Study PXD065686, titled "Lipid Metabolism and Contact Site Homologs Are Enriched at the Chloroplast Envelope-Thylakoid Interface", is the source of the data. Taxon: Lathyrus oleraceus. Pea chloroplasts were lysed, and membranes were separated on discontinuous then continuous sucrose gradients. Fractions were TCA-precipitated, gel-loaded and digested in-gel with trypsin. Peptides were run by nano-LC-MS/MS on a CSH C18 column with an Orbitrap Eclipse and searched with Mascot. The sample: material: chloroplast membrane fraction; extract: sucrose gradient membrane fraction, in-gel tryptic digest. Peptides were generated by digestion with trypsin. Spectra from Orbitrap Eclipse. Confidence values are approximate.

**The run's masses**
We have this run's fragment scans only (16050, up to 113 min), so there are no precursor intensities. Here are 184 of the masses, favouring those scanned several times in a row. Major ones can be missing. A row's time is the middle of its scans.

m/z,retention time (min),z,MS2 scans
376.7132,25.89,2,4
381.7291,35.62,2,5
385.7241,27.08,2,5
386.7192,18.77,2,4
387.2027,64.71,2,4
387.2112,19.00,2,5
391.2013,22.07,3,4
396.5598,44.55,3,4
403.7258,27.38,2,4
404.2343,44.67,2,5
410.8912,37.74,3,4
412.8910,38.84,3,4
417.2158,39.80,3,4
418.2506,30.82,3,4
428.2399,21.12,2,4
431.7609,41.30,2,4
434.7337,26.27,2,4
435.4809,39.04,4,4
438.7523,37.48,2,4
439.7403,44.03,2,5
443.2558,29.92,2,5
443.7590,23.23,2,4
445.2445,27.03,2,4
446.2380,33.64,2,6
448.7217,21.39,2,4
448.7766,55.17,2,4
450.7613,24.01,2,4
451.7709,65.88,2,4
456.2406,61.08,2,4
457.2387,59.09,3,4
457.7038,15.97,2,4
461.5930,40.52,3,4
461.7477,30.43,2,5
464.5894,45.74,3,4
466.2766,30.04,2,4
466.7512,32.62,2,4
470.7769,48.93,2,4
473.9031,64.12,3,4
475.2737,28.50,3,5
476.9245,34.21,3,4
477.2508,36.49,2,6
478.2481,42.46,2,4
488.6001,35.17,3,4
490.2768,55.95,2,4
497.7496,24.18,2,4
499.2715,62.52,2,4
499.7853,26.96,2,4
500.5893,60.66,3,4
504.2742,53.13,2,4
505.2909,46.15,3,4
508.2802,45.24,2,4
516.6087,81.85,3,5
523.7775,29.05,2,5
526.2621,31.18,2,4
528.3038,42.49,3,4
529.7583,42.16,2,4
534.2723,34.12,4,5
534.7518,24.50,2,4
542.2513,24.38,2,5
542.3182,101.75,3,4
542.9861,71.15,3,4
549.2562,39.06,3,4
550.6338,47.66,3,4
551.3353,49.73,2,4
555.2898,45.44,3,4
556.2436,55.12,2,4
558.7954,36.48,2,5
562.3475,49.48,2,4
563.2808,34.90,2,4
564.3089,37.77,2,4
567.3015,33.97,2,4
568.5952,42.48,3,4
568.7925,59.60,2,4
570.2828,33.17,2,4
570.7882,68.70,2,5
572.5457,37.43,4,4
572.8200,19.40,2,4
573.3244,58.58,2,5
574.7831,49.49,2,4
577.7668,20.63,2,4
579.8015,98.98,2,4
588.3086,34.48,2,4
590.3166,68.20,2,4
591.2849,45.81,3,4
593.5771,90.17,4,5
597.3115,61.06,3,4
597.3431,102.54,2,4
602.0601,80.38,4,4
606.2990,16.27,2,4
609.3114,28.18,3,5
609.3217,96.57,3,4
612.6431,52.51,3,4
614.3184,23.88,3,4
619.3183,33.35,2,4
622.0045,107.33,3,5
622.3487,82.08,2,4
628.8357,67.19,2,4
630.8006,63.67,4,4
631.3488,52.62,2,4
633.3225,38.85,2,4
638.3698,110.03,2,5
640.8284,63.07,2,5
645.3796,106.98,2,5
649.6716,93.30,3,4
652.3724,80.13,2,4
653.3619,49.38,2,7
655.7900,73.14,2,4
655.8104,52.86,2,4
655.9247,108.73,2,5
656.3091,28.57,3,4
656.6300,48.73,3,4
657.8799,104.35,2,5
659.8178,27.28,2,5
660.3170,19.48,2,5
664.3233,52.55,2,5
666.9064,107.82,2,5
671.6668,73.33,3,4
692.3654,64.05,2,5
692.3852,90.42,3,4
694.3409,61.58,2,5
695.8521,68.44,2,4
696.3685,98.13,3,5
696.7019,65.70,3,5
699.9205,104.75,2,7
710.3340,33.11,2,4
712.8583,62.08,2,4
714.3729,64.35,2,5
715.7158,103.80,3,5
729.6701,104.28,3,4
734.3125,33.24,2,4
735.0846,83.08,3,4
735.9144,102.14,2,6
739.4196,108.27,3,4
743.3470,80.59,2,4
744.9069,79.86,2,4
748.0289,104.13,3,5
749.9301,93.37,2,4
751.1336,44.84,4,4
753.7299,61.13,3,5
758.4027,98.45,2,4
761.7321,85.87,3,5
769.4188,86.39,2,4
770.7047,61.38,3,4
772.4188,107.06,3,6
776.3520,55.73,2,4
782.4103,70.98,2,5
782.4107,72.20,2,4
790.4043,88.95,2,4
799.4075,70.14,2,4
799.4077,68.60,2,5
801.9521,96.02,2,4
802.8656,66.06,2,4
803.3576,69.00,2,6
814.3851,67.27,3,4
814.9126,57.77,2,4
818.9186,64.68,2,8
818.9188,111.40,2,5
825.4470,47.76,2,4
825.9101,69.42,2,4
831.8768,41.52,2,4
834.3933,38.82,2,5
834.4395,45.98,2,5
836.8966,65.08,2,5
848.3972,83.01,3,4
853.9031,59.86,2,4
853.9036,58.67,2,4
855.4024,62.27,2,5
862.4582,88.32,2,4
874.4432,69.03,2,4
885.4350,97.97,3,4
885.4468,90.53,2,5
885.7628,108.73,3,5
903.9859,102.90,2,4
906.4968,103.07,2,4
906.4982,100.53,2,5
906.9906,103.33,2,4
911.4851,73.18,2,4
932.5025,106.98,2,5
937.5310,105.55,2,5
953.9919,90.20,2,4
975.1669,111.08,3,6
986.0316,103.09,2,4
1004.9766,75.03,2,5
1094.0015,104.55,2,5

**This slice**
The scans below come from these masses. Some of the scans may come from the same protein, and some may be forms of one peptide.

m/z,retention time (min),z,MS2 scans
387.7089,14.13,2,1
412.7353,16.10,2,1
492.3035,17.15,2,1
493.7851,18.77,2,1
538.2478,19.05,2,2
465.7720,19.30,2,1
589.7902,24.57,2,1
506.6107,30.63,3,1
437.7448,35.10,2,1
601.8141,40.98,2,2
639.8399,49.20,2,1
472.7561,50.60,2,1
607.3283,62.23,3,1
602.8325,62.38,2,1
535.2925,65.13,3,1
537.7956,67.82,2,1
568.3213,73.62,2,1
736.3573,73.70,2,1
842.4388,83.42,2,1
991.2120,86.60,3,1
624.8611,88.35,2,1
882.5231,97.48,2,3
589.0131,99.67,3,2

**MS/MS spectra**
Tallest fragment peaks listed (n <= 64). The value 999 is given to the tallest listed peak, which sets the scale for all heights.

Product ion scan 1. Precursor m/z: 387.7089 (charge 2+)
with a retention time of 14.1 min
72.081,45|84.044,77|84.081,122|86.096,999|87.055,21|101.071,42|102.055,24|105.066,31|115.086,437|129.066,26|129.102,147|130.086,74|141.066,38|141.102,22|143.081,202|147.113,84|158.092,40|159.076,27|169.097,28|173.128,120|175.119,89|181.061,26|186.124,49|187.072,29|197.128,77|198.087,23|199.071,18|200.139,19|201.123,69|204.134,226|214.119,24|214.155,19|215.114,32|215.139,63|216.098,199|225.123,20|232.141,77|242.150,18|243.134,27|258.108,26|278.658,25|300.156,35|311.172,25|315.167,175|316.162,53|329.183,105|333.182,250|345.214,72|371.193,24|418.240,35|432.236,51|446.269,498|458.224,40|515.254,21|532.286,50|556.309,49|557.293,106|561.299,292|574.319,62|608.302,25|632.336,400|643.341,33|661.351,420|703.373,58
Best match: AAADLTGR (prob. 99%)
Source protein: Myb-like domain-containing protein (KIW84_054049, A0A9D5AGZ2)
Interpreted peaks: L/I immonium = 86.096 | a2 = 115.086 | int. TG-H2O = 141.066 | b2 = 143.081 | y1-NH3 = 158.092 | int. TG = 159.076 | y1 = 175.119 | a3 = 186.124 | int. AD = 187.072 | int. LT-H2O = 197.128 | b3 = 214.119 | y2-NH3 = 215.114 | int. LT = 215.139 | y2 = 232.141 | int. AAD = 258.108 | int. ADL = 300.156 | y3-NH3 = 316.162 | int. AADL = 371.193 | y4 = 446.269 | y5 = 561.299 | y6 = 632.336 | y7 = 703.373

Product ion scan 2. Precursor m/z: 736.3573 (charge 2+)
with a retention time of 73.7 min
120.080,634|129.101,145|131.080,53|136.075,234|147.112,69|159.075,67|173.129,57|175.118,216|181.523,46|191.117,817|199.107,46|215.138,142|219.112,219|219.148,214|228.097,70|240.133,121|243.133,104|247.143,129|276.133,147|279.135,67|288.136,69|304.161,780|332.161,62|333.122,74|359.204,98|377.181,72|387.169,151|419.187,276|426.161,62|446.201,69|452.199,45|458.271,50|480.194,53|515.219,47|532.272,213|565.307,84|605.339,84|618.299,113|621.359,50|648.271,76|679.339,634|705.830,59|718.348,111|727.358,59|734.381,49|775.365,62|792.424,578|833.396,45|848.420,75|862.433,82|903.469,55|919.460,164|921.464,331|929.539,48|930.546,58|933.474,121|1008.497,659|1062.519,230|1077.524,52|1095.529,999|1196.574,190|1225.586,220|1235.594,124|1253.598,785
Best match: AFGTSSELFIDER (prob. 99%)
Source protein: Myb-like domain-containing protein (KIW84_054049, A0A9D5AGZ2)
Interpreted peaks: F immonium = 120.080 | int. GT-CO = 131.080 | int. GT = 159.075 | y1 = 175.118 | a2 = 191.117 | int. EL-CO = 215.138 | b2 = 219.112 | int. EL = 243.133 | b3 = 276.133 | y2 = 304.161 | b4 = 377.181 | y3 = 419.187 | b5-H2O = 446.201 | y4 = 532.272 | y11-H2O++ = 618.299 | y5 = 679.339 | b8-H2O = 775.365 | y6 = 792.424 | y7 = 921.464 | y8 = 1008.497 | y9-H2O = 1077.524 | y9 = 1095.529 | y10 = 1196.574 | y11-H2O = 1235.594 | y11 = 1253.598

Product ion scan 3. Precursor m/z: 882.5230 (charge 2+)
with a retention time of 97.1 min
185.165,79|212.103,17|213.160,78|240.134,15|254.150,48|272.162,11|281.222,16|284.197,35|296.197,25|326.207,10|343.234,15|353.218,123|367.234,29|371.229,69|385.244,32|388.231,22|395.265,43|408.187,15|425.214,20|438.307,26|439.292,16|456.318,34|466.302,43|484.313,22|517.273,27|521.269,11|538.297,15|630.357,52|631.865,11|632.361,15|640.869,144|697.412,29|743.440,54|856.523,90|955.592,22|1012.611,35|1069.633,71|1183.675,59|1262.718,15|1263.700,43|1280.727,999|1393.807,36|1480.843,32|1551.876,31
Best match: LVASLPNGGVLLLENVR (prob. 99%)
Source protein: Phosphoglycerate kinase (KIW84_010283, A0A9D5B9J8)
Interpreted peaks: a2 = 185.165 | int. PN = 212.103 | b2 = 213.160 | int. ASL-H2O = 254.150 | int. ASL = 272.162 | b3 = 284.197 | a4 = 343.234 | b4-H2O = 353.218 | b4 = 371.229 | y3 = 388.231 | int. PNGGV = 425.214 | a5 = 456.318 | b5-H2O = 466.302 | b5 = 484.313 | y4 = 517.273 | int. PNGGVL = 538.297 | y5 = 630.357 | y12-H2O++ = 631.865 | y12-NH3++ = 632.361 | y12++ = 640.869 | y13++ = 697.412 | y6 = 743.440 | y7 = 856.523 | y8 = 955.592 | y9 = 1012.611 | y10 = 1069.633 | y11 = 1183.675 | y12-H2O = 1262.718 | y12-NH3 = 1263.700 | y12 = 1280.727 | y13 = 1393.807 | y14 = 1480.843 | y15 = 1551.876

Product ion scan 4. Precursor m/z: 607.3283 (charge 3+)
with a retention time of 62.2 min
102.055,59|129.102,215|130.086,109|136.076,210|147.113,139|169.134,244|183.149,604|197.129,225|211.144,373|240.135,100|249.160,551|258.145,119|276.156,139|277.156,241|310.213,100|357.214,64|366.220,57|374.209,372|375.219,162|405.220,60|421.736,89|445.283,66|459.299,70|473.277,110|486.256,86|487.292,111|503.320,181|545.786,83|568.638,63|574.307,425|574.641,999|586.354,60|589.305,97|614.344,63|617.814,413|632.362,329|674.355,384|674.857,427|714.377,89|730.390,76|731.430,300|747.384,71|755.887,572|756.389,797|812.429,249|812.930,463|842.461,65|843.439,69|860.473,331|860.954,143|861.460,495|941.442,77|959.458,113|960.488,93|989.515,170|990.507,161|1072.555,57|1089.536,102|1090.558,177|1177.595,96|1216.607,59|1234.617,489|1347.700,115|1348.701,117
Best match: VPLYIGSTEEVEKVEK (prob. 99%)
Source protein: Fructose-1,6-bisphosphatase, chloroplastic (FBP, P46275)
Interpreted peaks: E immonium = 102.055 | y1-H2O = 129.102 | y1-NH3 = 130.086 | Y immonium = 136.076 | y1 = 147.113 | a2 = 169.134 | int. PL-CO = 183.149 | b2 = 197.129 | int. PL = 211.144 | int. LY-CO = 249.160 | y2-H2O = 258.145 | y2 = 276.156 | int. LY = 277.156 | b3 = 310.213 | y3-H2O = 357.214 | y6++ = 366.220 | int. PLY = 374.209 | y7-H2O++ = 421.736 | a4 = 445.283 | b4 = 473.277 | y8-H2O++ = 486.256 | int. PLYI = 487.292 | y4 = 503.320 | y9++ = 545.786 | y15+++ = 574.307 | y10++ = 589.305 | y11++ = 617.814 | y5 = 632.362 | y12++ = 674.355 | y12++ M+1 = 674.857 | b13-H2O++ = 714.377 | y6 = 731.430 | y13++ = 755.887 | y13++ M+1 = 756.389 | y14++ = 812.429 | y14++ M+1 = 812.930 | y7-H2O = 842.461 | y7-NH3 = 843.439 | y7 = 860.473 | y15++ = 860.954 | y8 = 989.515 | y9-H2O = 1072.555 | y9 = 1090.558 | y10 = 1177.595 | y11-H2O = 1216.607 | y11 = 1234.617 | y12 = 1347.700 | y12 M+1 = 1348.701

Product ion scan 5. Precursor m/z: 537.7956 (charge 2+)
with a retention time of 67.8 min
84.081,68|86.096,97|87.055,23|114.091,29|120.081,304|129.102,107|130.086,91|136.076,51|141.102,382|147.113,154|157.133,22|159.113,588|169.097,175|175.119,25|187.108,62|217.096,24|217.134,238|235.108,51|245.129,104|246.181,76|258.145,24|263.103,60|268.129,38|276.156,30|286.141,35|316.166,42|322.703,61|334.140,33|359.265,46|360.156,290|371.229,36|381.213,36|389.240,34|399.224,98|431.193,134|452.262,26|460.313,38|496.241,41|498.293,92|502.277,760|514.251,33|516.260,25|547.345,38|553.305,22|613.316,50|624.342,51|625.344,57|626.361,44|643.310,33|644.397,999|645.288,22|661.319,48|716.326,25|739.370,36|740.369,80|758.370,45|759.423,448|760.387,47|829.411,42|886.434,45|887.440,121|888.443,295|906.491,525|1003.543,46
Best match: APFDPSTLVK (prob. 99%)
Source protein: Myb-like domain-containing protein (KIW84_054049, A0A9D5AGZ2)
Interpreted peaks: K-NH3 immonium = 84.081 | L/I immonium = 86.096 | F immonium = 120.081 | y1-H2O = 129.102 | y1-NH3 = 130.086 | a2 = 141.102 | y1 = 147.113 | b2 = 169.097 | int. PF-CO = 217.134 | int. FD-CO = 235.108 | int. PF = 245.129 | y2 = 246.181 | int. FD = 263.103 | int. PST-H2O = 268.129 | int. PST = 286.141 | b3 = 316.166 | y6++ = 322.703 | y3 = 359.265 | int. PFD = 360.156 | int. PSTL = 399.224 | b4 = 431.193 | y4 = 460.313 | int. PSTLV = 498.293 | y9++ = 502.277 | y5 = 547.345 | y6 = 644.397 | int. PFDPST = 645.288 | b7 = 716.326 | y7 = 759.423 | b8 = 829.411 | y8 = 906.491 | y9 = 1003.543

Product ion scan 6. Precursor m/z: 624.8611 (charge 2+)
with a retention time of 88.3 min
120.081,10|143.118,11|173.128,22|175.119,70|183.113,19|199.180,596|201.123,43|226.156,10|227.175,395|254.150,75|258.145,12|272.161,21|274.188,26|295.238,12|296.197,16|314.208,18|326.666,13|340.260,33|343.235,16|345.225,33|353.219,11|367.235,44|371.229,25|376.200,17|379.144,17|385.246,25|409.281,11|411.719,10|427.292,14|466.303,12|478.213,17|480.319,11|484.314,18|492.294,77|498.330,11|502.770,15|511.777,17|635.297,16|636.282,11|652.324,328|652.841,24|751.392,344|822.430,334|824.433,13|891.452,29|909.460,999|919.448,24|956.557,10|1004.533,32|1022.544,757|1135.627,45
Best match: LLLSAVC(+57.02)FAVR (prob. 99%)
Source protein: Protein RETICULATA-RELATED 4 (KIW84_074924, A0A9D5A168)
Interpreted peaks: F immonium = 120.081 | int. LS-CO = 173.128 | y1 = 175.119 | int. LS-H2O = 183.113 | a2 = 199.180 | int. LS = 201.123 | b2 = 227.175 | int. LSA-H2O = 254.150 | int. SAV = 258.145 | int. LSA = 272.161 | y2 = 274.188 | int. LLS-H2O = 296.197 | int. LLS = 314.208 | y5++ = 326.666 | b3 = 340.260 | y3 = 345.225 | int. LSAV = 371.229 | y6++ = 376.200 | int. C(+57.02)FA = 379.144 | int. LLSA = 385.246 | b4-H2O = 409.281 | y7++ = 411.719 | b4 = 427.292 | int. AVC(+57.02)F = 478.213 | b5-H2O = 480.319 | y4 = 492.294 | b5 = 498.330 | y9-H2O++ = 502.770 | y9++ = 511.777 | y5-NH3 = 635.297 | y5 = 652.324 | y6 = 751.392 | y7 = 822.430 | y8-H2O = 891.452 | y8 = 909.460 | y9-H2O = 1004.533 | y9 = 1022.544 | y10 = 1135.627

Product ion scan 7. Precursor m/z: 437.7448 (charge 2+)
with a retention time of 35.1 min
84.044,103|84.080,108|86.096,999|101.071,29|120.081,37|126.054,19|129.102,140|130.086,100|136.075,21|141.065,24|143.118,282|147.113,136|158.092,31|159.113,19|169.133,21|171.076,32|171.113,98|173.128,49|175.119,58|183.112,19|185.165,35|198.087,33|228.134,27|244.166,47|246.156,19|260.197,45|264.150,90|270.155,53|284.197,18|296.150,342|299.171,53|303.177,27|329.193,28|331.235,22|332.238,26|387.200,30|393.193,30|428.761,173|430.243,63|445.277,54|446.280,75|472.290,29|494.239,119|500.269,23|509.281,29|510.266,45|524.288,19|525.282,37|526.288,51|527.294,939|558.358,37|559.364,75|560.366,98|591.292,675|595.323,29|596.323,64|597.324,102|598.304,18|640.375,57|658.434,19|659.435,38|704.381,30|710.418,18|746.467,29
Best match: GLIPTM(+15.99)AR (prob. 99%)
Source protein: Mitochondrial carnitine/acylcarnitine carrier-like protein (KIW84_023946, A0A9D5B751)
Interpreted peaks: L/I immonium = 86.096 | a2 = 143.118 | y1-NH3 = 158.092 | b2 = 171.113 | y1 = 175.119 | y2 = 246.156 | y5-CH4SO++ = 264.150 | b3 = 284.197 | y5++ = 296.150 | y3-CH4SO = 329.193 | y3 = 393.193 | y4-CH4SO = 430.243 | y4 = 494.239 | y5-CH4SO = 527.294 | y5 = 591.292 | y6-CH4SO = 640.375 | y6 = 704.381

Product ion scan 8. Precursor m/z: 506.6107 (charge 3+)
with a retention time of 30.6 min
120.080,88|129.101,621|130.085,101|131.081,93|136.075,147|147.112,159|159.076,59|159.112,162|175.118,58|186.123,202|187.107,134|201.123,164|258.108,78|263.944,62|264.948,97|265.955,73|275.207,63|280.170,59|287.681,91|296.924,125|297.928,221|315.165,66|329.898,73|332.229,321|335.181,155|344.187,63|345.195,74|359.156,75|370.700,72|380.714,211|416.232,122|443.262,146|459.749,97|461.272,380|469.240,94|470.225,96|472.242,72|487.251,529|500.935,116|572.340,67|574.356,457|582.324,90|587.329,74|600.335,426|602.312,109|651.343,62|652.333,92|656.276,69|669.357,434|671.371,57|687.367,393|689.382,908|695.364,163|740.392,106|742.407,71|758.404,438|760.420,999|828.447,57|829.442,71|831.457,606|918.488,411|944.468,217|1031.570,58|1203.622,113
Best match: KSVGDLSAADLEGKK (prob. 99%)
Source protein: Phosphoglycerate kinase (KIW84_010283, A0A9D5B9J8)
Interpreted peaks: y1-H2O = 129.101 | y1-NH3 = 130.085 | int. SA-CO = 131.081 | y1 = 147.112 | int. SA = 159.076 | int. SV-CO = 159.112 | int. GK = 186.123 | int. SV = 187.107 | int. LS = 201.123 | int. AAD = 258.108 | y2 = 275.207 | y5++ = 287.681 | int. EGK = 315.165 | y3 = 332.229 | b7-H2O++ = 335.181 | b7++ = 344.187 | y6++ = 345.195 | int. SVGD = 359.156 | b8-H2O++ = 370.700 | y7++ = 380.714 | y8++ = 416.232 | y4-H2O = 443.262 | y9++ = 459.749 | y4 = 461.272 | b5-H2O = 469.240 | b5-NH3 = 470.225 | b5 = 487.251 | precursor-NH3+++ = 500.935 | a6 = 572.340 | y5 = 574.356 | b6-H2O = 582.324 | b6 = 600.335 | y12++ = 602.312 | b7-H2O = 669.357 | y6-H2O = 671.371 | b7 = 687.367 | y6 = 689.382 | y14++ = 695.364 | b8-H2O = 740.392 | y7-H2O = 742.407 | b8 = 758.404 | y7 = 760.420 | b9 = 829.442 | y8 = 831.457 | y9 = 918.488 | b10 = 944.468 | y10 = 1031.570 | y12 = 1203.622

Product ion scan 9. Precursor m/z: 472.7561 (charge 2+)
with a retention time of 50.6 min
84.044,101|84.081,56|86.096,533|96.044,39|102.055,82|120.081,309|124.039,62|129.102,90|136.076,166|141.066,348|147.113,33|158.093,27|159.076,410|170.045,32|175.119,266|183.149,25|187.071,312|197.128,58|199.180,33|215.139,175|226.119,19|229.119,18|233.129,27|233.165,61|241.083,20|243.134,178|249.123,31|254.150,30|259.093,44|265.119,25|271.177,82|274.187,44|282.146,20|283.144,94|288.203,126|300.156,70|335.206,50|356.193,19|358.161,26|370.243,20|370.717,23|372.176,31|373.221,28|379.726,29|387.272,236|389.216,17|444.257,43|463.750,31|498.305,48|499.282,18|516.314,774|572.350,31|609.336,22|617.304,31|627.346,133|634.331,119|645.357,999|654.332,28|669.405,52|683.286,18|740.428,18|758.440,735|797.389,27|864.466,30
Best match: GELEEVLR (prob. 99%)
Source protein: Myb-like domain-containing protein (KIW84_054049, A0A9D5AGZ2)
Interpreted peaks: E-H2O immonium = 84.044 | L/I immonium = 86.096 | E immonium = 102.055 | y1-NH3 = 158.093 | a2 = 159.076 | y1 = 175.119 | b2 = 187.071 | int. EL-CO = 215.139 | int. EV = 229.119 | int. EE-H2O = 241.083 | int. EL = 243.134 | int. EE = 259.093 | y2-NH3 = 271.177 | b3-H2O = 282.146 | y2 = 288.203 | b3 = 300.156 | int. EEV = 358.161 | y3-NH3 = 370.243 | y6-H2O++ = 370.717 | int. ELE = 372.176 | y6++ = 379.726 | y3 = 387.272 | precursor-H2O++ = 463.750 | y4-H2O = 498.305 | y4 = 516.314 | y5-H2O = 627.346 | y5 = 645.357 | y6-H2O = 740.428 | y6 = 758.440

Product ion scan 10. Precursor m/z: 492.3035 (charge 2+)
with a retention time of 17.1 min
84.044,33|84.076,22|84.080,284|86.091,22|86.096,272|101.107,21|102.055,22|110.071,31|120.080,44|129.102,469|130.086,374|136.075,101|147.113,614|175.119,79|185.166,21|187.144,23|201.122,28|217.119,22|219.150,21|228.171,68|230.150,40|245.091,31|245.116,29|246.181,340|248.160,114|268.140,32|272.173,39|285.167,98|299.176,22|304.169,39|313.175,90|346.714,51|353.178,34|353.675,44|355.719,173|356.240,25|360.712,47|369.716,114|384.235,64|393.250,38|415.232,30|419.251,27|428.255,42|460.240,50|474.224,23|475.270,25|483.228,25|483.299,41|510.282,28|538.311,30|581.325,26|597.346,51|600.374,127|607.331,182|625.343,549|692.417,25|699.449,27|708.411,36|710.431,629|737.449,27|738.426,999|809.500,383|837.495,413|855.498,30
Best match: AGRVPGSIVK (prob. 99%)
Source protein: Protein RETICULATA-RELATED 4 (KIW84_074924, A0A9D5A168)
Interpreted peaks: K-NH3 immonium = 84.080 | L/I immonium = 86.096 | K immonium = 101.107 | y1-H2O = 129.102 | y1-NH3 = 130.086 | y1 = 147.113 | int. SI = 201.122 | y2-H2O = 228.171 | y2 = 246.181 | b3-NH3 = 268.140 | b3 = 285.167 | b7-H2O++ = 304.169 | b7++ = 313.175 | a4 = 356.240 | b8-H2O++ = 360.712 | b8++ = 369.716 | b4 = 384.235 | b9++ = 419.251 | precursor-H2O++ = 483.299 | b6 = 538.311 | a7 = 597.346 | y6 = 600.374 | b7-H2O = 607.331 | b7 = 625.343 | a8 = 710.431 | b8 = 738.426 | a9 = 809.500 | b9 = 837.495

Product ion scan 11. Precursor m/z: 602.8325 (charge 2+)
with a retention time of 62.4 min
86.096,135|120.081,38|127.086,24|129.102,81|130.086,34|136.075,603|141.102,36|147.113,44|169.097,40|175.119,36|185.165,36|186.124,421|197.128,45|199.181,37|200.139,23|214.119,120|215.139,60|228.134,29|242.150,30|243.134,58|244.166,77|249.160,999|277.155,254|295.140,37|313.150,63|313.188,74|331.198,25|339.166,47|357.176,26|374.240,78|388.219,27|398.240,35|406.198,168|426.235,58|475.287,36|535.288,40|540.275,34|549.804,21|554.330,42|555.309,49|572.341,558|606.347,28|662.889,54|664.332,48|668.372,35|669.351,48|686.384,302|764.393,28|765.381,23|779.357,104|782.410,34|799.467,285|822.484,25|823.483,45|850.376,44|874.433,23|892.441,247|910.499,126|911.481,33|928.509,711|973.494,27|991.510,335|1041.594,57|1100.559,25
Best match: YIELNPTNLK (prob. 99%)
Source protein: RNA-binding S4 domain-containing protein (KIW84_064912, A0A9D5A6R8)
Interpreted peaks: L/I immonium = 86.096 | y1-H2O = 129.102 | y1-NH3 = 130.086 | Y immonium = 136.075 | y1 = 147.113 | int. LN-CO = 200.139 | int. IE-CO = 215.139 | int. LN = 228.134 | int. IE = 243.134 | a2 = 249.160 | b2 = 277.155 | int. NPT-H2O = 295.140 | int. NPT = 313.150 | int. ELN-H2O = 339.166 | int. ELN = 357.176 | y3 = 374.240 | b3 = 406.198 | int. LNPT = 426.235 | y4 = 475.287 | y5-H2O = 554.330 | y5-NH3 = 555.309 | y5 = 572.341 | y6-H2O = 668.372 | y6-NH3 = 669.351 | y6 = 686.384 | y7 = 799.467 | y8-H2O = 910.499 | y8-NH3 = 911.481 | y8 = 928.509 | y9 = 1041.594
Probable second peptide in the scan: NVVLDEFGSPK [z=2] - b2 = 214.119 | y2 = 244.166 | b3 = 313.188 | y3 = 331.198 | y4 = 388.219 | y5 = 535.288 | y6 = 664.332 | y7 = 779.357 | b8 = 874.433 | y8 = 892.441 | y9 = 991.510

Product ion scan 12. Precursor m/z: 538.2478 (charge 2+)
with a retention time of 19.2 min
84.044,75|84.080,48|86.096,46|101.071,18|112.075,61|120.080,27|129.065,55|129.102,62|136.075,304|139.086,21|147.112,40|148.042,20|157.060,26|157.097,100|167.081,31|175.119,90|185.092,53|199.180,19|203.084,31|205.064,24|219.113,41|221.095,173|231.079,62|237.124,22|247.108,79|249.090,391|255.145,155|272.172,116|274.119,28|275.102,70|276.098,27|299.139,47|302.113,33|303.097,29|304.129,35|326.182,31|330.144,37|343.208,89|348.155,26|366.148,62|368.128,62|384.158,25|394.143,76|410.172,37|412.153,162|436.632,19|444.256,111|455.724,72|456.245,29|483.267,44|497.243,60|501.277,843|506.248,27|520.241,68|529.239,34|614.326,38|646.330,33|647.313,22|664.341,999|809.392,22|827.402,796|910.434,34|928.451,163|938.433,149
Best match: M(+15.99)TYYGTAPR (prob. 99%)
Source protein: monogalactosyldiacylglycerol synthase (KIW84_060695, A0A9D4W2X5)
Interpreted peaks: Y immonium = 136.075 | y1 = 175.119 | b2-CH4SO = 185.092 | a2 = 221.095 | b2-H2O = 231.079 | b2 = 249.090 | y2-NH3 = 255.145 | y2 = 272.172 | y3-NH3 = 326.182 | y3 = 343.208 | b3-CH4SO = 348.155 | a3 = 384.158 | b3-H2O = 394.143 | b3 = 412.153 | y4 = 444.256 | y8-H2O++ = 455.724 | y5-H2O = 483.267 | y5 = 501.277 | precursor-CH4SO++ = 506.248 | precursor-H2O++ = 529.239 | y6-H2O = 646.330 | y6-NH3 = 647.313 | y6 = 664.341 | y7-H2O = 809.392 | y7 = 827.402 | y8-H2O = 910.434 | y8 = 928.451

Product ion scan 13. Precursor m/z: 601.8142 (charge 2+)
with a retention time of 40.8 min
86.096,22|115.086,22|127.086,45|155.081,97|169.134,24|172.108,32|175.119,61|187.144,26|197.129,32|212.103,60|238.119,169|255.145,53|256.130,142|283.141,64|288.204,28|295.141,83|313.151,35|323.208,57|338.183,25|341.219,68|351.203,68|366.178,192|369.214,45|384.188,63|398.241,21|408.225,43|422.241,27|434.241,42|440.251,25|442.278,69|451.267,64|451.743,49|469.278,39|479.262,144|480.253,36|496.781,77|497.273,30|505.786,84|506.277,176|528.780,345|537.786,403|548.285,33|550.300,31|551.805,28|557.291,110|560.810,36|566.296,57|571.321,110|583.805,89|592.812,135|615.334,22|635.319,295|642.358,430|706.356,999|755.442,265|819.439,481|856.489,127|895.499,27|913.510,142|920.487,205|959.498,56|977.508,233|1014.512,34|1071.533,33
Best match: AGPGTIAEAM(+15.99)IR (prob. 99%)
Source protein: monogalactosyldiacylglycerol synthase (KIW84_060695, A0A9D4W2X5)
Interpreted peaks: L/I immonium = 86.096 | int. GP-CO = 127.086 | int. GP = 155.081 | y1 = 175.119 | int. GPG = 212.103 | int. PGT-H2O = 238.119 | a4 = 255.145 | int. PGT = 256.130 | b4 = 283.141 | y2 = 288.204 | int. GPGT = 313.151 | b5-H2O = 366.178 | int. PGTI = 369.214 | b5 = 384.188 | int. PGTIA = 440.251 | y4-CH4SO = 442.278 | y8-H2O++ = 451.743 | a6 = 469.278 | b6-H2O = 479.262 | y9-H2O++ = 480.253 | b6 = 497.273 | y10-CH4SO++ = 505.786 | y4 = 506.277 | y10-H2O++ = 528.780 | y10++ = 537.786 | b7-H2O = 550.300 | y11-H2O++ = 557.291 | y11++ = 566.296 | y5-CH4SO = 571.321 | precursor-H2O++ = 592.812 | y5 = 635.319 | y6-CH4SO = 642.358 | y6 = 706.356 | y7-CH4SO = 755.442 | y7 = 819.439 | y8-CH4SO = 856.489 | y9-CH4SO = 913.510 | y8 = 920.487 | y9-H2O = 959.498 | y9 = 977.508

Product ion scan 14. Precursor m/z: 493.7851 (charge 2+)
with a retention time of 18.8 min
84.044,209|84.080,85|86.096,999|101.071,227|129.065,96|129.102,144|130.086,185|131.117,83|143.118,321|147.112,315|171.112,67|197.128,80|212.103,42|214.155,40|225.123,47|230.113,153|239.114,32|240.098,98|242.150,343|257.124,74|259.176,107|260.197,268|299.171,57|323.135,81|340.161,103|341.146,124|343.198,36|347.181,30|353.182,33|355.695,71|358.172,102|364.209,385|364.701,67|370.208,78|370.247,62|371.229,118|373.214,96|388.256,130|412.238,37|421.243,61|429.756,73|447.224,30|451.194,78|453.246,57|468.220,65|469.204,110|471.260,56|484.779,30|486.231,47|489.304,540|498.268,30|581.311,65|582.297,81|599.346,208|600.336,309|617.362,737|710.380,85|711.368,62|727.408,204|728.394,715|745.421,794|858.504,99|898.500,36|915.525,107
Best match: AGLQQTQIK (prob. 99%)
Source protein: monogalactosyldiacylglycerol synthase (KIW84_060695, A0A9D4W2X5)
Interpreted peaks: Q-NH3 immonium = 84.044 | K-NH3 immonium = 84.080 | L/I immonium = 86.096 | a2 = 101.071 | b2 = 129.065 | y1-H2O = 129.102 | y1-NH3 = 130.086 | int. GL-CO = 143.118 | y1 = 147.112 | int. GL = 171.112 | int. QT-H2O = 212.103 | a3 = 214.155 | int. QT = 230.113 | b3 = 242.150 | int. QQ = 257.124 | y2 = 260.197 | int. GLQ = 299.171 | int. QQT-H2O = 340.161 | int. TQI = 343.198 | b4-NH3 = 353.182 | int. QQT = 358.172 | y6-H2O++ = 364.209 | y6-NH3++ = 364.701 | b4 = 370.208 | y3-H2O = 370.247 | y3-NH3 = 371.229 | y6++ = 373.214 | y3 = 388.256 | y7-NH3++ = 421.243 | y7++ = 429.756 | precursor-H2O++ = 484.779 | int. QQTQ = 486.231 | y4 = 489.304 | b5 = 498.268 | y5-H2O = 599.346 | y5-NH3 = 600.336 | y5 = 617.362 | y6-H2O = 727.408 | y6-NH3 = 728.394 | y6 = 745.421 | y7 = 858.504 | y8-NH3 = 898.500 | y8 = 915.525

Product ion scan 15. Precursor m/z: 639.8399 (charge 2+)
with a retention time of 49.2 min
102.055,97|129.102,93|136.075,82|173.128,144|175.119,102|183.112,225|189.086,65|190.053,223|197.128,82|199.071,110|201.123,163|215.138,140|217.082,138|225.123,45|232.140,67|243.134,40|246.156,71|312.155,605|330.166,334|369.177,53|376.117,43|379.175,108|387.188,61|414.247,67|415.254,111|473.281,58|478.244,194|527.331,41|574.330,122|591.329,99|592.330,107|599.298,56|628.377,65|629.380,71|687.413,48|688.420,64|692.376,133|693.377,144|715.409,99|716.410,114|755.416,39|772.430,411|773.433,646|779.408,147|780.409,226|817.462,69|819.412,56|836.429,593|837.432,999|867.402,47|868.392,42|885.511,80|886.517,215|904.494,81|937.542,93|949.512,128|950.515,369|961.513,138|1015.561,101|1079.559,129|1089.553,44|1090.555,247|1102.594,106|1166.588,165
Best match: ISEIGSTIVM(+15.99)GR (prob. 99%)
Source protein: Myb-like domain-containing protein (KIW84_054049, A0A9D5AGZ2)
Interpreted peaks: E immonium = 102.055 | a2 = 173.128 | y1 = 175.119 | b2-H2O = 183.112 | b2 = 201.123 | y2 = 232.140 | b3-H2O = 312.155 | b3 = 330.166 | y3 = 379.175 | int. SEIG = 387.188 | y4-CH4SO = 414.247 | y4 = 478.244 | y5-CH4SO = 527.331 | y5 = 591.329 | y6-CH4SO = 628.377 | y6 = 692.376 | y7-CH4SO = 715.409 | y8-CH4SO = 772.430 | y7 = 779.408 | y8 = 836.429 | y9-CH4SO = 885.511 | y9 = 949.512

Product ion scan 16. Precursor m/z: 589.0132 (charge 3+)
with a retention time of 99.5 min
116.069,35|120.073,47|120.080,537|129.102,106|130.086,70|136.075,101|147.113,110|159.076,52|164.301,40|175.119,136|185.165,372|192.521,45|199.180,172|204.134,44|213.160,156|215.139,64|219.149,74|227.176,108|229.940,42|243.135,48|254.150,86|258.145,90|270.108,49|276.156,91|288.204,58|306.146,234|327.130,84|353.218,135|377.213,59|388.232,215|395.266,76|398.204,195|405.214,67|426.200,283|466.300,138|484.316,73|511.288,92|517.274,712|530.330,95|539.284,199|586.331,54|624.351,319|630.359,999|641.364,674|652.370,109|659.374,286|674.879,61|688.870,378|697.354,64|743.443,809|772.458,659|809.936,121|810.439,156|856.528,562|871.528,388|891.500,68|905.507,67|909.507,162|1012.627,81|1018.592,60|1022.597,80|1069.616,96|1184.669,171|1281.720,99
Relative to scan 3, the neutral mass is about 0.99 Da heavier. Shared peaks include that scan's b2, b5, y3, y4, y5, y6, y7 and y9. Shifted by that mass, divided by the ion's charge: scan 3's y11 to 1184.669, y12 to 1281.720, y12++ to 641.364.
Best match: LVASLPN(+0.98)GGVLLLENVR (prob. 95%)
Source protein: Phosphoglycerate kinase (KIW84_010283, A0A9D5B9J8)
Interpreted peaks: int. AS = 159.076 | y1 = 175.119 | a2 = 185.165 | int. LL-CO = 199.180 | b2 = 213.160 | int. LE-CO = 215.139 | int. LL = 227.176 | int. LE = 243.135 | int. VAS = 258.145 | int. PN(+0.98)G = 270.108 | int. PN(+0.98)GG = 327.130 | b4-H2O = 353.218 | y3 = 388.232 | int. PN(+0.98)GGV = 426.200 | b5-H2O = 466.300 | b5 = 484.316 | y4 = 517.274 | int. PN(+0.98)GGVL = 539.284 | y5 = 630.359 | y12++ = 641.364 | y6 = 743.443 | b9 = 810.439 | y7 = 856.528 | b10-H2O = 891.500 | b10 = 909.507 | y9 = 1012.627 | b11 = 1022.597 | y11 = 1184.669 | y12 = 1281.720

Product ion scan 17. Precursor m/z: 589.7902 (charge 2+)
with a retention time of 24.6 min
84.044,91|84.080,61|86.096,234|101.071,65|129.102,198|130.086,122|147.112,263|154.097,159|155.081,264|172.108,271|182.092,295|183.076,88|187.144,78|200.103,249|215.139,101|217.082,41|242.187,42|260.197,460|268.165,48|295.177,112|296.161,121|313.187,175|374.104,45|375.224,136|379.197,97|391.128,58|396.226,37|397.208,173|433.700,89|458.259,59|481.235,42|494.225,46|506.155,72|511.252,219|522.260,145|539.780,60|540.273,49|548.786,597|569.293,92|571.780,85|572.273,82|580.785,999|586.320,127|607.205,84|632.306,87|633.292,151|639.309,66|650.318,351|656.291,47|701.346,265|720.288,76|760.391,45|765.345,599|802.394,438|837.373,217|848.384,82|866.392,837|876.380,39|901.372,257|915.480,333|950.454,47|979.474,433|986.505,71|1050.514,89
Best match: QALTDQM(+15.99)DLK (prob. 99%)
Source protein: ADP-ribosylation factor-like protein 8A (KIW84_025025, A0A9D4YH57)
Interpreted peaks: Q-NH3 immonium = 84.044 | K-NH3 immonium = 84.080 | L/I immonium = 86.096 | a1 = 101.071 | y1-H2O = 129.102 | y1-NH3 = 130.086 | y1 = 147.112 | a2 = 172.108 | b2-H2O = 182.092 | b2-NH3 = 183.076 | int. LT-CO = 187.144 | b2 = 200.103 | int. LT = 215.139 | int. TD = 217.082 | y2-H2O = 242.187 | y2 = 260.197 | b3-H2O = 295.177 | b3-NH3 = 296.161 | b3 = 313.187 | y3 = 375.224 | int. DQM(+15.99) = 391.128 | b4-H2O = 396.226 | b4-NH3 = 397.208 | y7++ = 433.700 | y4-CH4SO = 458.259 | y8-H2O++ = 481.235 | int. DQM(+15.99)D = 506.155 | b5-H2O = 511.252 | y4 = 522.260 | precursor-H2O++ = 580.785 | y5-CH4SO = 586.320 | y5-H2O = 632.306 | y5-NH3 = 633.292 | b6-H2O = 639.309 | y5 = 650.318 | y6-CH4SO = 701.346 | y6 = 765.345 | y7-CH4SO = 802.394 | y7-H2O = 848.384 | y7 = 866.392 | b8-H2O = 901.372 | y8-CH4SO = 915.480 | y8 = 979.474 | y9 = 1050.514

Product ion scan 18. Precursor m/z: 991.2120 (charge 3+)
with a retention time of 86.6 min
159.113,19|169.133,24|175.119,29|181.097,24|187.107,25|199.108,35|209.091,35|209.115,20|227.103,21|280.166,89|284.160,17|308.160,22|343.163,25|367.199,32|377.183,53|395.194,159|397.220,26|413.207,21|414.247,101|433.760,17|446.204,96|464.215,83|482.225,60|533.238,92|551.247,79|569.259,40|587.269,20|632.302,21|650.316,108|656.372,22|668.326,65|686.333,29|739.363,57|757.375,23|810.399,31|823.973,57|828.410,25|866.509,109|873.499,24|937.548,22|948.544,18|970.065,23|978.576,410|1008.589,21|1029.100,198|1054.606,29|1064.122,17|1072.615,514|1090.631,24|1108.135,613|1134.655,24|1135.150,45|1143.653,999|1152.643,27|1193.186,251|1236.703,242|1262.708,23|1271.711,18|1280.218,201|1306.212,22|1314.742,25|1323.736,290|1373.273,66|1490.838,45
Best match: EPVSSSVAASTPLVRPAGLGSAAPLLEPAAR (prob. 99%)
Source protein: AIG1-type G domain-containing protein (KIW84_050072, A0A9D4WIU8)
Interpreted peaks: int. VS-CO = 159.113 | y1 = 175.119 | int. VS = 187.107 | a2 = 199.108 | b2-H2O = 209.091 | b2 = 227.103 | int. PVS = 284.160 | b3-H2O = 308.160 | b4-H2O = 395.194 | y4-NH3 = 397.220 | b4 = 413.207 | y4 = 414.247 | y8++ = 433.760 | b5-H2O = 482.225 | b6-H2O = 569.259 | b6 = 587.269 | y6 = 656.372 | b7-H2O = 668.326 | b7 = 686.333 | b8-H2O = 739.363 | b8 = 757.375 | b9-H2O = 810.399 | y17++ = 823.973 | b9 = 828.410 | y8 = 866.509 | y18++ = 873.499 | y9 = 937.548 | y20-NH3++ = 970.065 | y20++ = 978.576 | y10 = 1008.589 | y21++ = 1029.100 | y22++ = 1072.615 | y23++ = 1108.135 | y24-H2O++ = 1134.655 | y24-NH3++ = 1135.150 | y24++ = 1143.653 | y12 = 1152.643 | y25++ = 1193.186 | y26++ = 1236.703 | y27-NH3++ = 1271.711 | y27++ = 1280.218 | y28-H2O++ = 1314.742 | y28++ = 1323.736 | y29++ = 1373.273 | y16 = 1490.838

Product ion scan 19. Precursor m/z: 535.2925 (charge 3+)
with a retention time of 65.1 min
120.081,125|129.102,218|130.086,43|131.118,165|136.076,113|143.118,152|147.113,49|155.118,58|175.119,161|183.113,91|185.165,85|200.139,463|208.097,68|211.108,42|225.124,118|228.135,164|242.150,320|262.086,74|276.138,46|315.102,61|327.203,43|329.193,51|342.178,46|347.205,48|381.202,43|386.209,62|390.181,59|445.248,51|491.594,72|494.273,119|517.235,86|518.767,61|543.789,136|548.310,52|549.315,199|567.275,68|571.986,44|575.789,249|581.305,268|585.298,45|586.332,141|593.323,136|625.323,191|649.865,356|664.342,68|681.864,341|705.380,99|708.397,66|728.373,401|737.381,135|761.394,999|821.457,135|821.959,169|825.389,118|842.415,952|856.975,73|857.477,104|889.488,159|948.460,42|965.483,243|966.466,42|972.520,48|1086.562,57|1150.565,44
Best match: LQLVNM(+15.99)KPDFLNR (prob. 99%)
Source protein: ABC transporter I member 6 (KIW84_070608, A0A9D4VGH4)
Interpreted peaks: F immonium = 120.081 | y1 = 175.119 | b2-NH3 = 225.124 | b2 = 242.150 | int. LVN = 327.203 | y6++ = 381.202 | int. NM(+15.99)K = 390.181 | y7++ = 445.248 | y8++ = 518.767 | y9-CH4SO++ = 543.789 | y4 = 549.315 | y9-NH3++ = 567.275 | y9++ = 575.789 | y10-CH4SO++ = 593.323 | y10++ = 625.323 | y11-CH4SO++ = 649.865 | y5 = 664.342 | y11++ = 681.864 | y12-NH3++ = 737.381 | y6 = 761.394 | y7 = 889.488 | y9 = 1150.565
Probable second peptide in the scan: NLNFSFTAR [z=2] - b2 = 228.135 | b3 = 342.178 | y3 = 347.205 | y4 = 494.273 | y5 = 581.305 | y6 = 728.373 | y7 = 842.415

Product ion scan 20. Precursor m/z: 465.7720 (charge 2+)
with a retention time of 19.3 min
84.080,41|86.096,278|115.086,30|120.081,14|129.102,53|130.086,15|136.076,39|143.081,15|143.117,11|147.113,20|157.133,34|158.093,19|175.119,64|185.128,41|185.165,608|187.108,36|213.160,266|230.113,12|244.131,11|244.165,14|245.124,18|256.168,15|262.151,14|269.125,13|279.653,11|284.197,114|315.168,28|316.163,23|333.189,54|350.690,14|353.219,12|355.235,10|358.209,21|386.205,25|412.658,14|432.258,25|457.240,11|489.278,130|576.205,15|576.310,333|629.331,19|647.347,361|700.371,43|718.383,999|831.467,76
Best match: VLAASGVASR (prob. 99%)
Source protein: RNA-binding S4 domain-containing protein (KIW84_064912, A0A9D5A6R8)
Interpreted peaks: L/I immonium = 86.096 | int. AA-CO = 115.086 | int. AA = 143.081 | int. LA-CO = 157.133 | y1-NH3 = 158.093 | y1 = 175.119 | int. LA = 185.128 | a2 = 185.165 | b2 = 213.160 | int. AAS = 230.113 | int. SGV = 244.131 | y2-NH3 = 245.124 | int. LAA = 256.168 | y2 = 262.151 | y6-H2O++ = 279.653 | b3 = 284.197 | y7-H2O++ = 315.168 | y3-NH3 = 316.163 | y3 = 333.189 | y8-H2O++ = 350.690 | b4 = 355.235 | y4 = 432.258 | y5 = 489.278 | y6 = 576.310 | y7-H2O = 629.331 | y7 = 647.347 | y8-H2O = 700.371 | y8 = 718.383 | y9 = 831.467

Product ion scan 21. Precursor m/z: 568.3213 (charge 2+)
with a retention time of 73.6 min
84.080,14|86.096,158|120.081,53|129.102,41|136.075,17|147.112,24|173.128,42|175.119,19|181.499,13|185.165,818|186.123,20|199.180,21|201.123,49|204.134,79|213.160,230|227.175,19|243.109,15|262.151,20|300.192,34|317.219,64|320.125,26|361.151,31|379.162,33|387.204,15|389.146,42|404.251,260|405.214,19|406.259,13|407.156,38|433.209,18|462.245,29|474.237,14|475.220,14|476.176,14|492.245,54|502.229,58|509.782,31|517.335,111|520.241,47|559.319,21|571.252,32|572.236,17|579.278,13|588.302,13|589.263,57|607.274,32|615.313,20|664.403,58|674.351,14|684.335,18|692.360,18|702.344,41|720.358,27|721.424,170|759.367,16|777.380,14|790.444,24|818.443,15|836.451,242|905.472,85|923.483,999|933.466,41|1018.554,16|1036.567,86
Best match: VLSN(+0.98)GFISLGK (prob. 99%)
Source protein: Myb-like domain-containing protein (KIW84_054049, A0A9D5AGZ2)
Interpreted peaks: K-NH3 immonium = 84.080 | L/I immonium = 86.096 | F immonium = 120.081 | y1-H2O = 129.102 | y1 = 147.112 | int. LS-CO = 173.128 | a2 = 185.165 | y2-H2O = 186.123 | int. LS = 201.123 | y2 = 204.134 | b2 = 213.160 | b3 = 300.192 | y3 = 317.219 | int. N(+0.98)GF = 320.125 | y4 = 404.251 | int. GFIS = 405.214 | int. SN(+0.98)GF = 407.156 | int. N(+0.98)GFI = 433.209 | y9++ = 462.245 | y10-H2O++ = 509.782 | y5 = 517.335 | precursor-H2O++ = 559.319 | y6 = 664.403 | y7 = 721.424 | y8-H2O = 818.443 | y8 = 836.451 | y9-H2O = 905.472 | y9 = 923.483 | y10-H2O = 1018.554 | y10 = 1036.567

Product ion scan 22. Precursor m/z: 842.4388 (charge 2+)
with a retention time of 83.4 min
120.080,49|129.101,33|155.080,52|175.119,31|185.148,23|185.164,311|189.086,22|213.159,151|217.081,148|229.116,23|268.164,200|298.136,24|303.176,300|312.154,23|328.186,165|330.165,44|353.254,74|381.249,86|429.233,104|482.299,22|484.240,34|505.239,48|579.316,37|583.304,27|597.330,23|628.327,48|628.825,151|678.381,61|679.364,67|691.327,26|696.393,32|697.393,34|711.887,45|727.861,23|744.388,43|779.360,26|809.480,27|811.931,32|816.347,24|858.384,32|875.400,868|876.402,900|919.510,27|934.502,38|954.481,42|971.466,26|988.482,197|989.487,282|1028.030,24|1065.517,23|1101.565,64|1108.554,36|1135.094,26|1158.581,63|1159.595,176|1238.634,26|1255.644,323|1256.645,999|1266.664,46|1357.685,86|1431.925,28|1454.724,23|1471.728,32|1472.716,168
Best match: VIDTPGLLPSWSDQR (prob. 99%)
Source protein: AIG1-type G domain-containing protein (KIW84_050072, A0A9D4WIU8)
Interpreted peaks: int. PG = 155.080 | y1 = 175.119 | a2 = 185.164 | int. DT-CO = 189.086 | b2 = 213.159 | int. DT = 217.081 | int. ID = 229.116 | int. PGL = 268.164 | y2 = 303.176 | int. IDT-H2O = 312.154 | b3 = 328.186 | int. IDT = 330.165 | int. PGLL = 381.249 | b4 = 429.233 | y4 = 505.239 | b6 = 583.304 | y11++ = 628.327 | b7-H2O = 678.381 | y5 = 691.327 | b7 = 696.393 | y13-NH3++ = 727.861 | b8 = 809.480 | y7-NH3 = 858.384 | y7 = 875.400 | y7 M+1 = 876.402 | y8-NH3 = 971.466 | y8 = 988.482 | y9 = 1101.565 | y10 = 1158.581 | y11-NH3 = 1238.634 | y11 = 1255.644 | b12 = 1266.664 | y13 = 1471.728

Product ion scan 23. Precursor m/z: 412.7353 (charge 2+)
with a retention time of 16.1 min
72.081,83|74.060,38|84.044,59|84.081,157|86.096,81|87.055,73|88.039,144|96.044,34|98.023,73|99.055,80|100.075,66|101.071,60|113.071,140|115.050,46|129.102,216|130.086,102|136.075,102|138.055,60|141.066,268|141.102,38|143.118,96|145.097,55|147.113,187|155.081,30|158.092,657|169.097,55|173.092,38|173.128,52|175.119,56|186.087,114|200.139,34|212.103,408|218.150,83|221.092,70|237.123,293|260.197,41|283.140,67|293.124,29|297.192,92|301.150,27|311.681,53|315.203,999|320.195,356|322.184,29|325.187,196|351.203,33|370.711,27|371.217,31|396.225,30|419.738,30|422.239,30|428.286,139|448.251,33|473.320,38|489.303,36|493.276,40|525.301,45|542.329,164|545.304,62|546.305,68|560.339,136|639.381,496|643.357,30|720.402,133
Best match: NAPNIPAK (prob. 99%)
Source protein: Malate dehydrogenase [NADP], chloroplastic (P21528)
Interpreted peaks: K-NH3 immonium = 84.081 | L/I immonium = 86.096 | a1 = 87.055 | y1-H2O = 129.102 | y1-NH3 = 130.086 | int. AP-CO = 141.102 | y1 = 147.113 | a2 = 158.092 | int. AP = 169.097 | b2 = 186.087 | y2-H2O = 200.139 | int. PN = 212.103 | y2 = 218.150 | b3 = 283.140 | y3-H2O = 297.192 | y6-NH3++ = 311.681 | y3 = 315.203 | y6++ = 320.195 | int. PNI = 325.187 | int. APNI = 396.225 | int. PNIP = 422.239 | y4 = 428.286 | int. PNIPA = 493.276 | y5-NH3 = 525.301 | y5 = 542.329 | y6 = 639.381

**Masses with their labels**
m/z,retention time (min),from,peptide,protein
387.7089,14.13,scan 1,AAADLTGR,Myb-like domain-containing protein (A0A9D5AGZ2)
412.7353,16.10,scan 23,NAPNIPAK,"Malate dehydrogenase [NADP], chloroplastic (P21528)"
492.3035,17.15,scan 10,AGRVPGSIVK,Protein RETICULATA-RELATED 4 (A0A9D5A168)
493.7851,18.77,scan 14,AGLQQTQIK,monogalactosyldiacylglycerol synthase (A0A9D4W2X5)
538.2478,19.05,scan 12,M(+15.99)TYYGTAPR,monogalactosyldiacylglycerol synthase (A0A9D4W2X5)
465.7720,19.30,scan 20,VLAASGVASR,RNA-binding S4 domain-containing protein (A0A9D5A6R8)
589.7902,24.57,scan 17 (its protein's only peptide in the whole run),QALTDQM(+15.99)DLK,ADP-ribosylation factor-like protein 8A (A0A9D4YH57) (rests on one peptide)
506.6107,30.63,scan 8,KSVGDLSAADLEGKK,Phosphoglycerate kinase (A0A9D5B9J8)
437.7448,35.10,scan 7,GLIPTM(+15.99)AR,Mitochondrial carnitine/acylcarnitine carrier-like protein (A0A9D5B751)
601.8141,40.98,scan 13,AGPGTIAEAM(+15.99)IR,monogalactosyldiacylglycerol synthase (A0A9D4W2X5)
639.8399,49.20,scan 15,ISEIGSTIVM(+15.99)GR,Myb-like domain-containing protein (A0A9D5AGZ2)
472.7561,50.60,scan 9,GELEEVLR,Myb-like domain-containing protein (A0A9D5AGZ2)
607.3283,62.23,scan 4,VPLYIGSTEEVEKVEK,FBP
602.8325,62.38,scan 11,YIELNPTNLK,RNA-binding S4 domain-containing protein (A0A9D5A6R8)
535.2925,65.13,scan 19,LQLVNM(+15.99)KPDFLNR,ABC transporter I member 6 (A0A9D4VGH4)
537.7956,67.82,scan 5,APFDPSTLVK,Myb-like domain-containing protein (A0A9D5AGZ2)
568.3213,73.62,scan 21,VLSN(+0.98)GFISLGK,Myb-like domain-containing protein (A0A9D5AGZ2)
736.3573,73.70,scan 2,AFGTSSELFIDER,Myb-like domain-containing protein (A0A9D5AGZ2)
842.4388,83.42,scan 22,VIDTPGLLPSWSDQR,AIG1-type G domain-containing protein (A0A9D4WIU8)
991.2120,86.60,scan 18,EPVSSSVAASTPLVRPAGLGSAAPLLEPAAR,AIG1-type G domain-containing protein (A0A9D4WIU8)
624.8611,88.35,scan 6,LLLSAVC(+57.02)FAVR,Protein RETICULATA-RELATED 4 (A0A9D5A168)
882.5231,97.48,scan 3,LVASLPNGGVLLLENVR,Phosphoglycerate kinase (A0A9D5B9J8)
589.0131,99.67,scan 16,LVASLPN(+0.98)GGVLLLENVR,Phosphoglycerate kinase (A0A9D5B9J8)

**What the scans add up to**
- Scans 1, 2, 5, 9, 15 and 21: 6 peptides of Myb-like domain-containing protein (KIW84_054049, A0A9D5AGZ2). These scans cover residues 316-323, 345-354, 421-432, 445-452, 503-513 and 526-538 of its 867 residues.
- Scans 3, 8 and 16: 2 peptides of Phosphoglycerate kinase (KIW84_010283, A0A9D5B9J8). These scans cover residues 79-93 and 180-196 of its 480 residues.
- Scans 6 and 10: 2 peptides of Protein RETICULATA-RELATED 4 (KIW84_074924, A0A9D5A168). These scans cover residues 122-131 and 345-355 of its 380 residues.
- Scans 11 and 20: 2 peptides of RNA-binding S4 domain-containing protein (KIW84_064912, A0A9D5A6R8). These scans cover residues 157-166 and 329-338 of its 349 residues.
- Scans 12, 13 and 14: 3 peptides of monogalactosyldiacylglycerol synthase (KIW84_060695, A0A9D4W2X5). These scans cover residues 211-219, 311-319 and 431-442 of its 533 residues.
- Scans 18 and 22: 2 peptides of AIG1-type G domain-containing protein (KIW84_050072, A0A9D4WIU8). These scans cover residues 389-419 and 578-592 of its 1158 residues.